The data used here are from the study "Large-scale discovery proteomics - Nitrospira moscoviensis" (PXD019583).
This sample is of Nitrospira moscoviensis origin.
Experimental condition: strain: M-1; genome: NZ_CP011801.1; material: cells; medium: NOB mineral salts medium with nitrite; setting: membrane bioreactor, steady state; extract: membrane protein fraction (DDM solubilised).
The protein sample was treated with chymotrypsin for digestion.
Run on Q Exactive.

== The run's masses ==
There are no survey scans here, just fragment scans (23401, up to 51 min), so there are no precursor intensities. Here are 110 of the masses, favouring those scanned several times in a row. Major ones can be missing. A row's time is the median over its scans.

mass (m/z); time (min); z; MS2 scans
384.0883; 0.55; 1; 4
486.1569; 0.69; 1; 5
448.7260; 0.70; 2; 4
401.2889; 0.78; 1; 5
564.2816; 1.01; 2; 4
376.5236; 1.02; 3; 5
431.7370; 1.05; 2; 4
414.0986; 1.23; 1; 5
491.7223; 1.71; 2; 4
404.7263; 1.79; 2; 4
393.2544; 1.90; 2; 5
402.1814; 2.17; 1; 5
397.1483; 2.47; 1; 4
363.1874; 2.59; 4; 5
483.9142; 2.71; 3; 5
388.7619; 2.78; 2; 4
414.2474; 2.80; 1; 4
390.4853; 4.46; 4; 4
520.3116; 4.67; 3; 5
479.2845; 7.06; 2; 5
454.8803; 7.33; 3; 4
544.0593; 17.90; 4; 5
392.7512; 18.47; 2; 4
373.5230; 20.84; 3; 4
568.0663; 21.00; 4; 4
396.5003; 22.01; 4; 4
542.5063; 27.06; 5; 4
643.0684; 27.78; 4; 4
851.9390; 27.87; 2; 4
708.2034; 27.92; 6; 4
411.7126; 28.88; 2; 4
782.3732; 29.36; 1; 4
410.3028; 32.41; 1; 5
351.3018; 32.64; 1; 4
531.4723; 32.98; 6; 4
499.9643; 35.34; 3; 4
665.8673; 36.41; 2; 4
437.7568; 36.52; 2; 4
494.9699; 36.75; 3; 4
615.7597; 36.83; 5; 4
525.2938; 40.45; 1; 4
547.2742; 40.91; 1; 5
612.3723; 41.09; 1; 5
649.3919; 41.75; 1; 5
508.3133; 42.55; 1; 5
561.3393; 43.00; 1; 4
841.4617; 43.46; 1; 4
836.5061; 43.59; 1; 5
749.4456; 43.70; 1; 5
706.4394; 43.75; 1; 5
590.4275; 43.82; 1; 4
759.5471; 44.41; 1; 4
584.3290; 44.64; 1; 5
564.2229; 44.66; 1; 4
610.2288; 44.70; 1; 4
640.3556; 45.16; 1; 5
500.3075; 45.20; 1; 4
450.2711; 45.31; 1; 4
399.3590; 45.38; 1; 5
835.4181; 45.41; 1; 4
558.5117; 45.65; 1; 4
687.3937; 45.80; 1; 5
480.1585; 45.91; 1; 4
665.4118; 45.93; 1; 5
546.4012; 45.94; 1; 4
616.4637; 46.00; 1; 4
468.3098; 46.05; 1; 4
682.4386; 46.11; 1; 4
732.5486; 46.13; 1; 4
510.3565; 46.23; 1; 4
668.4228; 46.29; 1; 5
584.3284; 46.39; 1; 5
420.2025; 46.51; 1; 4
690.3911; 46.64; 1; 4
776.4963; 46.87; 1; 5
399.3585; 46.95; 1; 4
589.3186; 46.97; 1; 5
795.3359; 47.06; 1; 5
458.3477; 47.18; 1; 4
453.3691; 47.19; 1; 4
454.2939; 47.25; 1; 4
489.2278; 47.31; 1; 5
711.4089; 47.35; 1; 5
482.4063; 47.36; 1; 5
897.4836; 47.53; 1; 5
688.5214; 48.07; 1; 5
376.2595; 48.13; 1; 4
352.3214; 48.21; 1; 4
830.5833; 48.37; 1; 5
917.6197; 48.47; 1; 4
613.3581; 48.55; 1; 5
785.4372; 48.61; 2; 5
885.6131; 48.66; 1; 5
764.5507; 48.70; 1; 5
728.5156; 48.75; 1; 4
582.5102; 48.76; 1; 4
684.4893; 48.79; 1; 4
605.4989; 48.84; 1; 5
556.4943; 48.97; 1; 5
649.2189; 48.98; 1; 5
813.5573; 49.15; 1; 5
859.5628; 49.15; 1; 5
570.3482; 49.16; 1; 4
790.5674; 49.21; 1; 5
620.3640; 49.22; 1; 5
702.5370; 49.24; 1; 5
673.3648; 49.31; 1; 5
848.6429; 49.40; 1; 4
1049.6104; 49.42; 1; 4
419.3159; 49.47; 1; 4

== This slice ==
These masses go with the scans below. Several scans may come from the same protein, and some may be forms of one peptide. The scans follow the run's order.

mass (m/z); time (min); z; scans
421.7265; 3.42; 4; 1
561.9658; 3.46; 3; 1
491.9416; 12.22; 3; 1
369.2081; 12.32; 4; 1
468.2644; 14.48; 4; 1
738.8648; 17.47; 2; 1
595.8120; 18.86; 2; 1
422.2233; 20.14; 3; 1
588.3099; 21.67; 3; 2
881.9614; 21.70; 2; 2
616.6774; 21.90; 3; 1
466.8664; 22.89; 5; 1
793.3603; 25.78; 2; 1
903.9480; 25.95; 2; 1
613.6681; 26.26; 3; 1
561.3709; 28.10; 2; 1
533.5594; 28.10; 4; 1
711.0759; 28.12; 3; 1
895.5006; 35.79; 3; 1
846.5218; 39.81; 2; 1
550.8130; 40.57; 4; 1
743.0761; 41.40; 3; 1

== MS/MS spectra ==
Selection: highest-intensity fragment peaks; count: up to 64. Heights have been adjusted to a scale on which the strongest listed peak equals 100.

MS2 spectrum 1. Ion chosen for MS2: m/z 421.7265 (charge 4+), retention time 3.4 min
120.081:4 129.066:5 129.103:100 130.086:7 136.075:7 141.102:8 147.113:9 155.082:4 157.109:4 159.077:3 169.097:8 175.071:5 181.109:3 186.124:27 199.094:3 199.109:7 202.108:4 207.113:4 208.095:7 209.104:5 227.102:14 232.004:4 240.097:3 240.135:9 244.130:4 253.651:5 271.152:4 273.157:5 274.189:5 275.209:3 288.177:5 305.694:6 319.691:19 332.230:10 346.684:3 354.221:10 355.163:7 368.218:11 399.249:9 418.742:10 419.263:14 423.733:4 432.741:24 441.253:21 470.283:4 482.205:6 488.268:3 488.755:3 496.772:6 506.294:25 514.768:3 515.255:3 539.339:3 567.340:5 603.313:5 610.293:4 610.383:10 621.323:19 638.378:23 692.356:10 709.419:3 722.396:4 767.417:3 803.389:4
Fragment annotation: y1-H2O 129.10, y1-NH3 130.09, y1 147.11, int. PAA 240.14, y5++ 253.65, b2 271.15, int. SGK 273.16, y2 275.21, b6++ 319.69, y3 332.23, y7++ 346.68, int. PEQ 355.16, b7++ 368.22, b3 399.25, y4 419.26, b8-H2O++ 423.73, b8++ 432.74, b9++ 496.77, y5 506.29, y10-NH3++ 515.26, b5 567.34, y6-H2O 603.31, a6 610.38, y6 621.32, b6 638.38, y7 692.36, y8-NH3 803.39
Likeliest peptide: RNKPAAPEQADSSGKK (prob. 99%)
From: Membrane protein insertase YidC (oxaA, A0A0K2G780)

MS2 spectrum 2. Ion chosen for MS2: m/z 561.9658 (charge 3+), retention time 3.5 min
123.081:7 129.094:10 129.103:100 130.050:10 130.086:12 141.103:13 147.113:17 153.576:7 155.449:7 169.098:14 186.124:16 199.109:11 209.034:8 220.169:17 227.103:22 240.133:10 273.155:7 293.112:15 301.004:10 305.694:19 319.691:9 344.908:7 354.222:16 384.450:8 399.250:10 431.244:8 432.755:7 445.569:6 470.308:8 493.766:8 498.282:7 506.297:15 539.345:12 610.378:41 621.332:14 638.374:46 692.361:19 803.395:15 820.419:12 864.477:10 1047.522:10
The same neutral mass as scan 1, at another charge and at about the same time. Recurring here: that scan's b3, b6, b6++, y1, y5, y6 and y7.
Fragment annotation: y1-H2O 129.10, y1-NH3 130.09, y1 147.11, int. PAA 240.13, int. SGK 273.16, b6++ 319.69, b3 399.25, y5 506.30, a6 610.38, y6 621.33, b6 638.37, y7 692.36, y8-NH3 803.40, y8 820.42, b8 864.48
Likeliest peptide: RNKPAAPEQADSSGKK (prob. 90%)
From: Membrane protein insertase YidC (oxaA, A0A0K2G780)

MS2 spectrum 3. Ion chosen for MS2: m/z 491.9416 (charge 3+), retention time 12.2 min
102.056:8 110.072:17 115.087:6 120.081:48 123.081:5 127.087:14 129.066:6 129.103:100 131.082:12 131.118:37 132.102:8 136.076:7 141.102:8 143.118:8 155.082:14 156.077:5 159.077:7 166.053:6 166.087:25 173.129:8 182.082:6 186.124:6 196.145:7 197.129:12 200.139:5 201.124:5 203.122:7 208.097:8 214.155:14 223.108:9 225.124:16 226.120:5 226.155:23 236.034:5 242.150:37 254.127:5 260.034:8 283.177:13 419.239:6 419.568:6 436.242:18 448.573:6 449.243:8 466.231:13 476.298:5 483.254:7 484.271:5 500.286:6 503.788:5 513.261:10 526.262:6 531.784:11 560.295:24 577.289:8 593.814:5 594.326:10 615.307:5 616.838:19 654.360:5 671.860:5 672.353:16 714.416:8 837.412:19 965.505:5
Fragment annotation: immonium E 102.06, immonium F 120.08, y1 166.09, a2 214.16, y2 223.11, b2-NH3 225.12, b2 242.15, int. GPK 283.18, y4 466.23, y9++ 483.25, y10++ 531.78, y11++ 560.30, y5 594.33, y12++ 616.84, y13-H2O++ 671.86, y13-NH3++ 672.35, y8 837.41, y9 965.51
Likeliest peptide: IQIGPKGGEKKDGF (prob. 99%)
From: HEAT repeat domain-containing protein (NITMOv2_4495, A0A0K2GJ17)

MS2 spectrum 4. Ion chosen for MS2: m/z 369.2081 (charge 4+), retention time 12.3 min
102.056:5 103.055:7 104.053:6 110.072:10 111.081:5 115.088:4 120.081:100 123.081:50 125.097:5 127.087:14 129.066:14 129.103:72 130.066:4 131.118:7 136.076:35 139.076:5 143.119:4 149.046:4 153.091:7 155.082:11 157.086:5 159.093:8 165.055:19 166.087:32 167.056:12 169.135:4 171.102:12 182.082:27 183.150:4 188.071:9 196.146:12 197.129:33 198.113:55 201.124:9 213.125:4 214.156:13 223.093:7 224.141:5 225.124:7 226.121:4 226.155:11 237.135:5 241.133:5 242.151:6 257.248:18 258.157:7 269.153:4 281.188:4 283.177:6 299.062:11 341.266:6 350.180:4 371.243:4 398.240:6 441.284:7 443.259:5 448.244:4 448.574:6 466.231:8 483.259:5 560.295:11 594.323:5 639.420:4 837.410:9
Same neutral mass as scan 3, at another charge and at about the same time. Recurring here: that scan's b2, y1, y4, y5, y8, y9++ and y11++.
Fragment annotation: immonium E 102.06, immonium F 120.08, y1 166.09, a2 214.16, b2-H2O 224.14, b2-NH3 225.12, b2 242.15, int. GPK 283.18, int. GEKK 443.26, y4 466.23, y9++ 483.26, y11++ 560.30, y5 594.32, y8 837.41
Likeliest peptide: IQIGPKGGEKKDGF (prob. 99%)
From: HEAT repeat domain-containing protein (NITMOv2_4495, A0A0K2GJ17)

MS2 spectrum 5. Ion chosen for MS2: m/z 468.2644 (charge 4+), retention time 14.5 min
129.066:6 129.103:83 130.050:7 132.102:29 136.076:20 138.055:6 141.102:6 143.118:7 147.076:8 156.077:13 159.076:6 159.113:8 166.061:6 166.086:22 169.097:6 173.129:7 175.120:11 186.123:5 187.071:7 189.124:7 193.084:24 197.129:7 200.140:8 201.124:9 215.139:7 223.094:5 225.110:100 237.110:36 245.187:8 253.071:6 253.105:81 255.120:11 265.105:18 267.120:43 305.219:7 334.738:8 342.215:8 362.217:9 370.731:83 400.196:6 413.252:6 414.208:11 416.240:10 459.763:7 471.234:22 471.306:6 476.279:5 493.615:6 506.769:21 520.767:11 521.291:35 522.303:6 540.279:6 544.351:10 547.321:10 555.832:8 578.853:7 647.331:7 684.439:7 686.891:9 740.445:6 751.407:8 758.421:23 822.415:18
Fragment annotation: y1 132.10, y2 245.19, b6-NH3++ 362.22, b6++ 370.73, b8++ 476.28, b14+++ 493.62, b10++ 547.32
Likeliest peptide: RIRAKDPNAAKADAM[Oxidation]LL (prob. 90%)
From: HEAT repeat domain-containing protein (NITMOv2_4495, A0A0K2GJ17)

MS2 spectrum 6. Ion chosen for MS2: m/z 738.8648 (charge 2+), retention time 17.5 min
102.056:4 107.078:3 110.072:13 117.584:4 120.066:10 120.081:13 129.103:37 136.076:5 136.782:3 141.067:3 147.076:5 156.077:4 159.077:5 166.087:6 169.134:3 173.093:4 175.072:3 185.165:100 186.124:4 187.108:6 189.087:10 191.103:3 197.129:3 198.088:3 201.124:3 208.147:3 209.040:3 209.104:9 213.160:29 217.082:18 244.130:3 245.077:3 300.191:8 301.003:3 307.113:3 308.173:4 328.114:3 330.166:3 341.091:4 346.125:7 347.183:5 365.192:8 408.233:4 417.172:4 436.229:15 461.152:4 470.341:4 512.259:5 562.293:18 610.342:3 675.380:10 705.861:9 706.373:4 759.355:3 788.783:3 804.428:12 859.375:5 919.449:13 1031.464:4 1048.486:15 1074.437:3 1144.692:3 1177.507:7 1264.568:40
Fragment annotation: y1-H2O 102.06, y1 120.07, int. SA-H2O 141.07, int. SA 159.08, y2-H2O 173.09, a2 185.17, int. VS 187.11, int. SE-CO 189.09, y2 191.10, b2 213.16, int. SE 217.08, int. ED 245.08, b3 300.19, int. SEE-H2O 328.11, int. SEE 346.13, int. SEED 461.15, y5 562.29, y6 675.38, y7 804.43, y8 919.45, y9-NH3 1031.46, y9 1048.49, y11 1264.57
Likeliest peptide: LVSEEDEIRQSAT (prob. 99%)
From: HEAT repeat domain-containing protein (NITMOv2_4495, A0A0K2GJ17)

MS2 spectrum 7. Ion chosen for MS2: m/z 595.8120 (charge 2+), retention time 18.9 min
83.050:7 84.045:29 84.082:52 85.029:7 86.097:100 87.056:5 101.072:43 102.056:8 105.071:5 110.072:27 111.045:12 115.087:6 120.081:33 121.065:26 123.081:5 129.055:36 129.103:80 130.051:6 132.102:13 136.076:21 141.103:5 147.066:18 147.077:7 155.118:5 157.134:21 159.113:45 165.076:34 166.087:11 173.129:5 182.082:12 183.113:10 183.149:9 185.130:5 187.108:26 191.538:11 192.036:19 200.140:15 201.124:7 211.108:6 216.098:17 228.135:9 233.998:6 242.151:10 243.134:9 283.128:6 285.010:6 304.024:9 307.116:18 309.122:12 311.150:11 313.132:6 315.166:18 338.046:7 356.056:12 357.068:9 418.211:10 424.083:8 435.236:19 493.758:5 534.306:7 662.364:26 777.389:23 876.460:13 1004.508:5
Fragment annotation: immonium Q-NH3 84.05, immonium Q 101.07, immonium Y 136.08, a2 159.11, y1 182.08, b2 187.11, int. GAV 228.14, b3 315.17, y3-NH3 418.21, y3 435.24, y9-H2O++ 493.76, y4 534.31, y6 662.36, y7 777.39, y8 876.46
Likeliest peptide: SVQVDGAVPRY (prob. 99%)
From: Putative Thiosulfate sulfurtransferase GlpE (NITMOv2_4164, A0A0K2GI61)

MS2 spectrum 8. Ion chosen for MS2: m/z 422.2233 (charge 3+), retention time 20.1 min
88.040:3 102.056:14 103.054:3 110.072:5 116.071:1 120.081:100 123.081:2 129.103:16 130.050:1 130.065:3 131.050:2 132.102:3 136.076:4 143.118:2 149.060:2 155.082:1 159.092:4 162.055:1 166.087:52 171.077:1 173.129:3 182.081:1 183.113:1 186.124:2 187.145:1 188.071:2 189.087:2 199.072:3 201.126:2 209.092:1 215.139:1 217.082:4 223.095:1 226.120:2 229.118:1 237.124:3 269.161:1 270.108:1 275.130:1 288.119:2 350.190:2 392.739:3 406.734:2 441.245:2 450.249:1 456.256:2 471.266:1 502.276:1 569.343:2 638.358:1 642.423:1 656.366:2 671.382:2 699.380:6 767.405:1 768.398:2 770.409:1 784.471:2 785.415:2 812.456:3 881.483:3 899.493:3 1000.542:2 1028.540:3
Fragment annotation: a1 88.04, immonium E 102.06, immonium F 120.08, y1 166.09, int. SE-CO 189.09, int. SE-H2O 199.07, int. SE 217.08, b2-H2O 226.12, int. VE 229.12, y2 237.12, int. SEA-H2O 270.11, int. SEA 288.12, b6++ 350.19, b7++ 406.73, b8-H2O++ 441.25, b8++ 450.25, int. ARVE 456.26, b4 471.27, a6 671.38, b6 699.38, a7 784.47, b7 812.46, b8-H2O 881.48, b8 899.49, a9 1000.54, b9 1028.54
Likeliest peptide: DKARVELSEAF (prob. 98%)
From: Nitrate ABC transporter, integral membrane subunit (Modular protein) (nrtB, A0A0K2G9T2)

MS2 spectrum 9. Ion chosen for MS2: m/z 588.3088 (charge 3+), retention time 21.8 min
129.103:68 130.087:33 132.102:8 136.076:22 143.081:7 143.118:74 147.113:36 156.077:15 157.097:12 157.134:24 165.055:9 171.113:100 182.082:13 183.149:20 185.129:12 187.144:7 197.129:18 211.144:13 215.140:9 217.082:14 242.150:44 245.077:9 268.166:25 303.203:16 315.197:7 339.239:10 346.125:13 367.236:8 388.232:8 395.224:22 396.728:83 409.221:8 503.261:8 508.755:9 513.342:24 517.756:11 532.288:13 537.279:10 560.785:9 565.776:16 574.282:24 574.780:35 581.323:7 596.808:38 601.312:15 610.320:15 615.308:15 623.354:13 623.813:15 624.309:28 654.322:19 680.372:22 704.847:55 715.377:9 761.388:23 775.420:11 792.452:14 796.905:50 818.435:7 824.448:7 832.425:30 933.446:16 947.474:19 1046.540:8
Fragment annotation: int. VG-CO 129.10, immonium Y 136.08, int. AA 143.08, a2 143.12, int. VG 157.10, int. AL-CO 157.13, b2 171.11, y1 182.08, int. AL 185.13, int. LT-CO 187.14, int. LT-H2O 197.13, int. LT 215.14, int. TD 217.08, b3 242.15, int. DE 245.08, int. TDE 346.13, y6++ 396.73, y3 409.22, y9++ 532.29, y4 537.28, y10++ 596.81, y11++ 654.32, y12++ 704.85, y13++ 761.39, y6-NH3 775.42, y6 792.45, y14++ 796.91, y15++ 832.43, y8-NH3 947.47, y9-NH3 1046.54
Likeliest peptide: VAALTDEVGDVRQRAY (prob. 99%)
From: HEAT repeat domain-containing protein (NITMOv2_4495, A0A0K2GJ17)

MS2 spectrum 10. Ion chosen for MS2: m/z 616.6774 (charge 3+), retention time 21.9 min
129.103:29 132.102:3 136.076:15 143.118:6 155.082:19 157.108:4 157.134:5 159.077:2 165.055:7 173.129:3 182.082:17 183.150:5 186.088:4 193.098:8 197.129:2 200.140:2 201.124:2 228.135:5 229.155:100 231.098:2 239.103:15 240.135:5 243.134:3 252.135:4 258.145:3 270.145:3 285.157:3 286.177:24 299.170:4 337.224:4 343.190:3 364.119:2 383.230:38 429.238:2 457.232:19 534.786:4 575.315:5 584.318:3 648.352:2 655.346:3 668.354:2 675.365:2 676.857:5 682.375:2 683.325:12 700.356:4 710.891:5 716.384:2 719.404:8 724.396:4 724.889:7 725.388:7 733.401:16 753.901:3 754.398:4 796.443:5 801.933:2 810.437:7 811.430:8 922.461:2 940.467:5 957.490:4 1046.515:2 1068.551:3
Fragment annotation: y1 132.10, int. PG 155.08, int. QG 186.09, int. VQ-CO 200.14, int. VQ 228.14, y2 229.16, int. EK-H2O 240.14, int. PGP 252.14, int. EK 258.15, int. VQG 285.16, y3 286.18, int. QGI 299.17, b2 343.19, y4 383.23, a3 429.24, b3 457.23, b8++ 534.79, b9-H2O++ 575.32, b9++ 584.32, b10++ 648.35, b11-NH3++ 668.35, b11++ 676.86, b5 683.33, b12-H2O++ 724.40, b12-NH3++ 724.89, b12-NH3++ iso1 725.39, b12++ 733.40, b14-NH3++ 801.93, b14++ 810.44, b6 811.43, b7-H2O 922.46, b7 940.47, b8 1068.55
Likeliest peptide: RWNPEKEKVQGIPGPL (prob. 99%)
From: Nitrate ABC transporter, integral membrane subunit (Modular protein) (nrtB, A0A0K2G9T2)

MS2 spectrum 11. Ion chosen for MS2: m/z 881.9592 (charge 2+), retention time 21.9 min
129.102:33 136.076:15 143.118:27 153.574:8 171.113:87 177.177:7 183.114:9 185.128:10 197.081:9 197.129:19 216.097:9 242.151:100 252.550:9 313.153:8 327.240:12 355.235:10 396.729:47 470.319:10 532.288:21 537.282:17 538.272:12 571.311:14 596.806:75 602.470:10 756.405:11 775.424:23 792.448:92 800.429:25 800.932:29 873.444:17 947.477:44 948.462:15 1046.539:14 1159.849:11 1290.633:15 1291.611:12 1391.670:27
Same neutral mass as scan 9, in a different charge state and at about the same time. Shared peaks include that scan's b2, b3, y4, y6, y9++ and y10++.
Fragment annotation: immonium Y 136.08, a2 143.12, b2 171.11, int. AL 185.13, b3 242.15, a4 327.24, b4 355.24, y9++ 532.29, y4 537.28, b6 571.31, y10++ 596.81, y6-NH3 775.42, y6 792.45, p-NH3++ 873.44, y8-NH3 947.48, y9-NH3 1046.54, y12-NH3 1391.67
Likeliest peptide: VAALTDEVGDVRQRAY (prob. 90%)
From: HEAT repeat domain-containing protein (NITMOv2_4495, A0A0K2GJ17)

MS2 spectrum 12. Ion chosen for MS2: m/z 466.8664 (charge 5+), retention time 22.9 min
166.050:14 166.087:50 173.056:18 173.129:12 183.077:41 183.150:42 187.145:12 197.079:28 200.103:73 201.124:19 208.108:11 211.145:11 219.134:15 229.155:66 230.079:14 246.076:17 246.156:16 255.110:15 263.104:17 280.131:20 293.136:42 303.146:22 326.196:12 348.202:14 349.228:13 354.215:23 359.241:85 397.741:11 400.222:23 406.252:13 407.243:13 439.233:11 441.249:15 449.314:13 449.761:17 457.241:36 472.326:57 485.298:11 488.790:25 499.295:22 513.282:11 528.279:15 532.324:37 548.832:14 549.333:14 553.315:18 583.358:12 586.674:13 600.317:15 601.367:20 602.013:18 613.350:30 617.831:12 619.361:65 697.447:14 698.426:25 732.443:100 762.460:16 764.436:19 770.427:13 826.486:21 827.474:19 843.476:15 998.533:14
Fragment annotation: y1 166.09, b2-NH3 211.15, int. GDG 230.08, y2-NH3 263.10, y2 280.13, y9+++ 326.20, b4 400.22, b5-H2O 439.23, b9-NH3++ 441.25, b9++ 449.76, b5 457.24, y9++ 488.79, b10++ 499.30, b6 528.28, b11++ 548.83, b11++ iso1 549.33, y10++ 553.32, b12++ 613.35, y11++ 617.83
Likeliest peptide: KVGDGATIRVVEEGGKRVAKNF (prob. 90%)
From: HEAT repeat domain-containing protein (NITMOv2_4495, A0A0K2GJ17)

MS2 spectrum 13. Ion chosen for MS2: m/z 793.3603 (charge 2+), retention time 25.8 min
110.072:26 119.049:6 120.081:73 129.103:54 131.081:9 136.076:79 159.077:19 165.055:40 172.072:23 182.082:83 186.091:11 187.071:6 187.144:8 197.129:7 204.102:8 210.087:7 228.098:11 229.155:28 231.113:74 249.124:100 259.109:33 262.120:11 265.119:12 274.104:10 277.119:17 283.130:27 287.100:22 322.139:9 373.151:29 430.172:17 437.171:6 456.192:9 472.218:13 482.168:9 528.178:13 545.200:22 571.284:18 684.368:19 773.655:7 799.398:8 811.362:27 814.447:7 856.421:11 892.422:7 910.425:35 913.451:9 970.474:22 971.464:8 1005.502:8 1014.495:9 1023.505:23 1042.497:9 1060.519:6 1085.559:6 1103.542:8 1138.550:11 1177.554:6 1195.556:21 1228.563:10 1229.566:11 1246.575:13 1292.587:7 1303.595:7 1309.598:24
Fragment annotation: immonium F 120.08, int. GT-CO 131.08, immonium Y 136.08, int. GT 159.08, int. NG 172.07, y1 182.08, int. AD 187.07, a2 249.12, b2-H2O 259.11, int. FN 262.12, y2-H2O 265.12, int. DGT 274.10, b2 277.12, y2 283.13, int. NGD 287.10, y3-H2O 322.14, b3-H2O 373.15, b4-H2O 430.17, y4-H2O 437.17, int. READ 472.22, b5-H2O 545.20, y7 811.36, y8-H2O 892.42, y8 910.43, b8-H2O 913.45, y9-H2O 1005.50, y9 1023.51, b9-H2O 1042.50, b9 1060.52, y10 1138.55, y11-H2O 1177.55, y11 1195.56, b11-H2O 1228.56, b11-NH3 1229.57, b11 1246.58, y12-NH3 1292.59, b12 1303.60, y12 1309.60
Likeliest peptide: EFNGDIVREADGTY (prob. 99%)
From: Nitrate ABC transporter, integral membrane subunit (Modular protein) (nrtB, A0A0K2G9T2)

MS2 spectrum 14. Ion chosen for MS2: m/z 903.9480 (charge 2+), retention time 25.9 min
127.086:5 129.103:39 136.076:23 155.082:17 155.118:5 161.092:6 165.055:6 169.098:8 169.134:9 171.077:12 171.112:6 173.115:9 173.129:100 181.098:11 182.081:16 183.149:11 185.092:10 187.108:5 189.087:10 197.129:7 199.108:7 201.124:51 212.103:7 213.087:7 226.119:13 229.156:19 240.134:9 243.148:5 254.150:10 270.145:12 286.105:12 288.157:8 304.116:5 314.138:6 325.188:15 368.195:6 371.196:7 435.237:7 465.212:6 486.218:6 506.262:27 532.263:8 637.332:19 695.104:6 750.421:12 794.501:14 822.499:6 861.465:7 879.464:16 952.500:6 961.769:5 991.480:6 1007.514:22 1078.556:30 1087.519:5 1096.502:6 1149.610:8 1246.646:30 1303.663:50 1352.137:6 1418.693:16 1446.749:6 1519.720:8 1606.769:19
Fragment annotation: int. GP-CO 127.09, immonium Y 136.08, int. GP 155.08, int. ST-CO 161.09, int. PA 169.10, int. ST-H2O 171.08, int. GL 171.11, a2 173.13, y1 182.08, int. VS 187.11, int. ST 189.09, b2 201.12, int. GPA 226.12, int. PAA 240.13, b3-H2O 270.15, int. STD-H2O 286.11, b3 288.16, int. STD 304.12, int. PAAQ 368.20, b4-H2O 371.20, b5-H2O 486.22, y5 637.33, y6 750.42, y7 879.46, y8 1007.51, y9 1078.56, y10 1149.61, y11 1246.65, y12 1303.66, y13 1418.69, y14 1519.72, y15 1606.77
Likeliest peptide: TVSTDGPAAQELREGLY (prob. 99%)
From: Membrane protein insertase YidC (oxaA, A0A0K2G780)

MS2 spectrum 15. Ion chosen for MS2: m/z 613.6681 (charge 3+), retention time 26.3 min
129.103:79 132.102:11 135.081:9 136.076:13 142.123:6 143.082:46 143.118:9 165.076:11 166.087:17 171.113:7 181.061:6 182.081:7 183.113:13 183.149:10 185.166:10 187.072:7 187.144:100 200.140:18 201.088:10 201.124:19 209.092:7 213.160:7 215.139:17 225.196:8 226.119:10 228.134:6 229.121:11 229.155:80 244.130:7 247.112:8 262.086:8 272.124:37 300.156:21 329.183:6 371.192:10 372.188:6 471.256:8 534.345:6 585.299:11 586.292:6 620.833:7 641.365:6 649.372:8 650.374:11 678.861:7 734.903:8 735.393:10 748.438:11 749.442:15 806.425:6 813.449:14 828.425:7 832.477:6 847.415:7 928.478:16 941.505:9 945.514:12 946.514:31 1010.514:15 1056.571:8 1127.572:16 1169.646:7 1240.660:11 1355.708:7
Fragment annotation: y1 132.10, b2 143.08, y2 229.16, a3 244.13, b3 272.12, int. AEV 300.16, b4 371.19, y13++ 734.90, y7 813.45, y8 928.48, y9 1056.57, y10 1169.65, y12 1355.71
Likeliest peptide: AAEVLGELKDERAVEPL (prob. 99%)
From: HEAT repeat domain-containing protein (NITMOv2_4495, A0A0K2GJ17)
Looks chimeric with: TINM[Oxidation]VDRVLF, charge 2, m/z 612.33; its peaks: y1 166.09, b2 215.14, b3 329.18, y4 534.35, y5 649.37, y6 748.44

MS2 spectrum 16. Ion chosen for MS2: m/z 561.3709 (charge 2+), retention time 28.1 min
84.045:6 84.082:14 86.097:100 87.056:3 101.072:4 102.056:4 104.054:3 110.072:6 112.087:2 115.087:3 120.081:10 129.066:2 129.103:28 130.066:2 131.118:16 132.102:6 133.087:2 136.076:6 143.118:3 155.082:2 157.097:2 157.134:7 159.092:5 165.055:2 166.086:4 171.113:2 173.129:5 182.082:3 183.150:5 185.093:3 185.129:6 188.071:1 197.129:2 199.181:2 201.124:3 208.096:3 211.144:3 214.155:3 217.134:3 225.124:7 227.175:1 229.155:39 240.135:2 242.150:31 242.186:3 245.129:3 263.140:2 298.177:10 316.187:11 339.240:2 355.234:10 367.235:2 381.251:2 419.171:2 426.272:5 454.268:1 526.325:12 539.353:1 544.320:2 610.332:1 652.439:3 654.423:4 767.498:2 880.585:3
Fragment annotation: immonium Q-NH3 84.05, immonium K-NH3 84.08, immonium L/I 86.10, immonium Q 101.07, y1 132.10, int. SP-CO 157.10, int. IS-CO 173.13, int. SP 185.09, int. IL-CO 199.18, int. IS 201.12, y2-H2O 211.14, a2 214.16, b2-NH3 225.12, int. IL 227.18, y2 229.16, b2 242.15, int. LK 242.19, y3-H2O 298.18, y3 316.19, int. LKP 339.24, b3 355.23, int. KPIS 426.27, y5 526.33, y6 654.42, y7 767.50, y8 880.59
Likeliest peptide: IQILKPISPL (prob. 99%)
From: Nitrate ABC transporter, integral membrane subunit (Modular protein) (nrtB, A0A0K2G9T2)

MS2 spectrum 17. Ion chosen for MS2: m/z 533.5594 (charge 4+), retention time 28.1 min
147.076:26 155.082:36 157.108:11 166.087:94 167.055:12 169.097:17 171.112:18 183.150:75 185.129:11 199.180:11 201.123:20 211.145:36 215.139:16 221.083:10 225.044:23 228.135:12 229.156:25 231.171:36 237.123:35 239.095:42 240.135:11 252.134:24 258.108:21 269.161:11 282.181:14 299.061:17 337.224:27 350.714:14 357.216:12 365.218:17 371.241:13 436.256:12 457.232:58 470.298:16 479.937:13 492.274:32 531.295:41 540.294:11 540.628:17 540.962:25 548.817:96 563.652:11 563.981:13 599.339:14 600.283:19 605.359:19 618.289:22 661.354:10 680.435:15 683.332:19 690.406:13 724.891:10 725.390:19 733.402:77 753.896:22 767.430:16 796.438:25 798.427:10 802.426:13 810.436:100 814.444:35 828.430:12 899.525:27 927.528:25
Relative to scan 10, the neutral mass is about 283.20 Da heavier. Shared peaks include scan 10's b3, b5, b12++ and b14++.
Fragment annotation: y2 231.17, b3 457.23, b14+++ 540.63, b14+++ iso1 540.96, b5 683.33, b12-NH3++ 724.89, b12++ 733.40, b14++ 810.44
Likeliest peptide: RWNPEKEKVQGIPGPLAVL (prob. 90%)
From: Nitrate ABC transporter, integral membrane subunit (Modular protein) (nrtB, A0A0K2G9T2)

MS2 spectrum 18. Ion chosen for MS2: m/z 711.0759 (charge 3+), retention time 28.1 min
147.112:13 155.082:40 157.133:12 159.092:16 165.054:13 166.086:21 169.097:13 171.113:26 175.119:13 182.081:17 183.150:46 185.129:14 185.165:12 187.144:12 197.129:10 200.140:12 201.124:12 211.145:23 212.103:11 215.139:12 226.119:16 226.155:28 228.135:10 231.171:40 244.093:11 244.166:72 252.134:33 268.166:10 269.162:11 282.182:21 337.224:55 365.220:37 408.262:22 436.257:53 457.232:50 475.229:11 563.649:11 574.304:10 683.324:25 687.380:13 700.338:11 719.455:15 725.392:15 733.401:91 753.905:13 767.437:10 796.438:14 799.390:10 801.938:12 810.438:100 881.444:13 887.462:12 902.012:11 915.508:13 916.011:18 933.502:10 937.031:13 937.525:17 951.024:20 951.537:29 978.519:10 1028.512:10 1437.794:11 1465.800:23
The same neutral mass as scan 17, in a different charge state and at about the same time. Shared peaks include that scan's b3, b5, b12++, b14++ and y2.
Fragment annotation: immonium W 159.09, y2 231.17, int. PGP 252.13, int. GIP 268.17, int. PLA 282.18, int. IPGP 365.22, int. PGPLA 436.26, b3 457.23, b5 683.32, b12++ 733.40, b14++ 810.44, b16++ 915.51, b16++ iso1 916.01, b17++ 951.02, a12 1437.79, b12 1465.80
Likeliest peptide: RWNPEKEKVQGIPGPLAVL (prob. 90%)
From: Nitrate ABC transporter, integral membrane subunit (Modular protein) (nrtB, A0A0K2G9T2)

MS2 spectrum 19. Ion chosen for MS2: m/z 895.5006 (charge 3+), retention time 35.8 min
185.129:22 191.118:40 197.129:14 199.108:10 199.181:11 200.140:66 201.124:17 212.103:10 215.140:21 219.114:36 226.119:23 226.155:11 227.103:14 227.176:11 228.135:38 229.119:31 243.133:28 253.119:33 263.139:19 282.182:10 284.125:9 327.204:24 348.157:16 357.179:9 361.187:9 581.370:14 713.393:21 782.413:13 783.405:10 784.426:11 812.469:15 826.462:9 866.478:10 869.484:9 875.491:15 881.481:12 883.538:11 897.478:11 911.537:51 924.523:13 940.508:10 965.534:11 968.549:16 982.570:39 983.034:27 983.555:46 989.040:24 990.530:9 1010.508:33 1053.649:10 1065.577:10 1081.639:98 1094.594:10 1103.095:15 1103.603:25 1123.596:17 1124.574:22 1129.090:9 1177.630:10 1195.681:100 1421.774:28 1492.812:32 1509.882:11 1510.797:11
Fragment annotation: int. LA 185.13, int. PE-CO 199.11, int. LL-CO 199.18, a2 200.14, int. VT 201.12, int. NP 212.10, int. EL-CO 215.14, int. PE 227.10, int. LL 227.18, b2 228.14, int. VE 229.12, int. EL 243.13, y2 253.12, b3 327.20, int. QVE 357.18, b6 713.39, b7 812.47, b16-NH3++ 866.48, a8 883.54, b8 911.54, b17++ 924.52, b9-NH3 965.53, b9 982.57, b18++ 989.04, a10 1053.65, b10 1081.64, b20-NH3++ 1094.59, b20++ 1103.10, b20++ iso1 1103.60, b11 1195.68, b13 1421.77, b14 1492.81
Likeliest peptide: NLVTERVVAVNPEAKQVEVELLAY picked at isotope +1 (prob. 99%)
From: HEAT repeat domain-containing protein (NITMOv2_4495, A0A0K2GJ17)

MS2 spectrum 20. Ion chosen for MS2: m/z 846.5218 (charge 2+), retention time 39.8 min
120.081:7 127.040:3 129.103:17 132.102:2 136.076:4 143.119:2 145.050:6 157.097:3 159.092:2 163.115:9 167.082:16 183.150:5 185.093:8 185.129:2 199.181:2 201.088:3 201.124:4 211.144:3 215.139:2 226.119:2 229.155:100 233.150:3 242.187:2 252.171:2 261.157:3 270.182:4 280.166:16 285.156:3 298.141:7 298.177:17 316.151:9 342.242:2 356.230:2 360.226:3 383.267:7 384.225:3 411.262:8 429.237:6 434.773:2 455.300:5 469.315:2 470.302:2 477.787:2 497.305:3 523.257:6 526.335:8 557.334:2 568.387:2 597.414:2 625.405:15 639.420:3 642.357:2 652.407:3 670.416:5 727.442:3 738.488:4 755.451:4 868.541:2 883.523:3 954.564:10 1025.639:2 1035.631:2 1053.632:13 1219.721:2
Fragment annotation: int. GV-CO 129.10, y1 132.10, int. GV 157.10, int. PS-H2O 167.08, int. PS 185.09, int. SL 201.12, y2-H2O 211.14, y2 229.16, int. IK 242.19, int. VAV 270.18, int. PSL-H2O 280.17, int. GGVA 285.16, b3-H2O 298.14, int. PSL 298.18, b3 316.15, y3 342.24, int. KLGG 356.23, b8-NH3++ 384.23, int. PSLI 411.26, b4 429.24, b10++ 477.79, b5 557.33, b6-H2O 652.41, b6 670.42, b7 727.44, y7 738.49, b9 883.52, b10 954.56, a11 1025.64, b11-H2O 1035.63, b11 1053.63, b13-H2O 1219.72
Likeliest peptide: DSLIKLGGVAVPSLIPL (prob. 99%)
From: HEAT repeat domain-containing protein (NITMOv2_4495, A0A0K2GJ17)

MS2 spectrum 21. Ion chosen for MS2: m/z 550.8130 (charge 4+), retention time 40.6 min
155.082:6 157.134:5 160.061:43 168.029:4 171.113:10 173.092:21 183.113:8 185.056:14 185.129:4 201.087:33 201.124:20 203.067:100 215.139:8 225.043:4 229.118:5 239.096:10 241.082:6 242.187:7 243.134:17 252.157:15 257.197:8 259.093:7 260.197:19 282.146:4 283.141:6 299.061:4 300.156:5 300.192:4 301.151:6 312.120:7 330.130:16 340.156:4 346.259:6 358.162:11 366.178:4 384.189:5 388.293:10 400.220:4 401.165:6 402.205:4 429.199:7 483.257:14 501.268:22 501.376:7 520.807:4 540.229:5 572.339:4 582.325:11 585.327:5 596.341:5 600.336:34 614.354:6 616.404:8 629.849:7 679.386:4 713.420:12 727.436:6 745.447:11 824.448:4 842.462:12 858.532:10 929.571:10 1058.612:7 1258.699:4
Fragment annotation: y2-H2O 242.19, y2 260.20, int. EVA-H2O 282.15, b3-H2O 283.14, int. EVA 300.16, y5-NH3++ 300.19, b3 301.15, int. AEE-H2O 312.12, int. AEE 330.13, int. LED 358.16, b4-H2O 384.19, y3 388.29, int. AEEA 401.17, int. EVAE 429.20, b5-H2O 483.26, b5 501.27, y4 501.38, y9-H2O++ 520.81, a6 572.34, b6-H2O 582.33, y10-H2O++ 585.33, b6 600.34, y5 616.40, y11++ 629.85, y12++ 679.39, b7 713.42, y6-H2O 727.44, y6 745.45, b8-H2O 824.45, b8 842.46, y7 858.53, y8 929.57, y9 1058.61, y11 1258.70
Likeliest peptide: DGKTVVLEVAEEALEDLKKL picked at isotope +1 (prob. 99%)
From: HEAT repeat domain-containing protein (NITMOv2_4495, A0A0K2GJ17)

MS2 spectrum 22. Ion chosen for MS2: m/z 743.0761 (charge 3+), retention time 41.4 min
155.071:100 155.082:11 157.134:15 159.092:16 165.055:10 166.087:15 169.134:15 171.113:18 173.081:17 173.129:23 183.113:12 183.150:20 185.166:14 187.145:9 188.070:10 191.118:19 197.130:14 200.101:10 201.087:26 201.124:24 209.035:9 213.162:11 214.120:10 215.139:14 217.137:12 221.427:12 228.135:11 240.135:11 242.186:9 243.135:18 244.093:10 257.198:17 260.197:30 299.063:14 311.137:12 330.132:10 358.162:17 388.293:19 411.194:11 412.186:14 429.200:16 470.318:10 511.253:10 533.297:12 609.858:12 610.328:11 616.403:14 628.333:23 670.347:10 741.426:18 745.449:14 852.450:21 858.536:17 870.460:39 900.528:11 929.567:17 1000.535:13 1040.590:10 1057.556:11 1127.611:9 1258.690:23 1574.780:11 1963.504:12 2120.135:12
Fragment annotation: y2-H2O 242.19, y2 260.20, b3-H2O 311.14, int. AEE 330.13, int. LED 358.16, y3 388.29, b4-H2O 412.19, int. EVAE 429.20, b5-H2O 511.25, b6-H2O 610.33, y5 616.40, b6 628.33, b7 741.43, y6 745.45, b8-H2O 852.45, y7 858.54, b8 870.46, y8 929.57, y9-H2O 1040.59, y11 1258.69
Likeliest peptide: [Formyl]-DGKTVVLEVAEEALEDLKKL (prob. 85%); something else (prob. 15%)
From: HEAT repeat domain-containing protein (NITMOv2_4495, A0A0K2GJ17)

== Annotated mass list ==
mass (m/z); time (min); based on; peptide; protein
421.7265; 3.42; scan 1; RNKPAAPEQADSSGKK; oxaA
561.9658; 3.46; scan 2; RNKPAAPEQADSSGKK; oxaA
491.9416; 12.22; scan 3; IQIGPKGGEKKDGF; HEAT repeat domain-containing protein (A0A0K2GJ17)
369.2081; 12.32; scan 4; IQIGPKGGEKKDGF; HEAT repeat domain-containing protein (A0A0K2GJ17)
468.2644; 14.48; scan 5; RIRAKDPNAAKADAM[Oxidation]LL; HEAT repeat domain-containing protein (A0A0K2GJ17)
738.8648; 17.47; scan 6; LVSEEDEIRQSAT; HEAT repeat domain-containing protein (A0A0K2GJ17)
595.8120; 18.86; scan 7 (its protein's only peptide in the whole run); SVQVDGAVPRY; Putative Thiosulfate sulfurtransferase GlpE (A0A0K2GI61) (rests on one peptide)
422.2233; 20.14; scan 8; DKARVELSEAF; nrtB
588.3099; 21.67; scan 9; VAALTDEVGDVRQRAY; HEAT repeat domain-containing protein (A0A0K2GJ17)
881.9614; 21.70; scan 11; VAALTDEVGDVRQRAY; HEAT repeat domain-containing protein (A0A0K2GJ17)
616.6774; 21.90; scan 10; RWNPEKEKVQGIPGPL; nrtB
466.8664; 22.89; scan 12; KVGDGATIRVVEEGGKRVAKNF; HEAT repeat domain-containing protein (A0A0K2GJ17)
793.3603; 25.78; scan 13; EFNGDIVREADGTY; nrtB
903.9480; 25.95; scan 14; TVSTDGPAAQELREGLY; oxaA
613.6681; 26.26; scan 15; AAEVLGELKDERAVEPL; HEAT repeat domain-containing protein (A0A0K2GJ17)
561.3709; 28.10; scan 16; IQILKPISPL; nrtB
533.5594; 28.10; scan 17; RWNPEKEKVQGIPGPLAVL; nrtB
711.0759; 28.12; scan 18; RWNPEKEKVQGIPGPLAVL; nrtB
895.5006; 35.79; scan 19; NLVTERVVAVNPEAKQVEVELLAY picked at isotope +1; HEAT repeat domain-containing protein (A0A0K2GJ17)
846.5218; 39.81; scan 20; DSLIKLGGVAVPSLIPL; HEAT repeat domain-containing protein (A0A0K2GJ17)
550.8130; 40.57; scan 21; DGKTVVLEVAEEALEDLKKL picked at isotope +1; HEAT repeat domain-containing protein (A0A0K2GJ17)
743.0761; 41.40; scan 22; [Formyl]-DGKTVVLEVAEEALEDLKKL; HEAT repeat domain-containing protein (A0A0K2GJ17)

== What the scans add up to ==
- Scans 1, 2 and 14: 2 peptides of Membrane protein insertase YidC (oxaA, A0A0K2G780). These scans cover residues 141-157 and 548-563 of its 563 residues.
- Scans 3, 4, 5, 6, 9, 11, 12, 15, 19, 20, 21 and 22: 9 peptides of HEAT repeat domain-containing protein (NITMOv2_4495, A0A0K2GJ17). These scans cover residues 10-106 and 119-181 of its 235 residues.
- Scans 8, 10, 13, 16, 17 and 18: 5 peptides of Nitrate ABC transporter, integral membrane subunit (Modular protein) (nrtB, A0A0K2G9T2). These scans cover residues 77-120 and 173-182 of its 325 residues.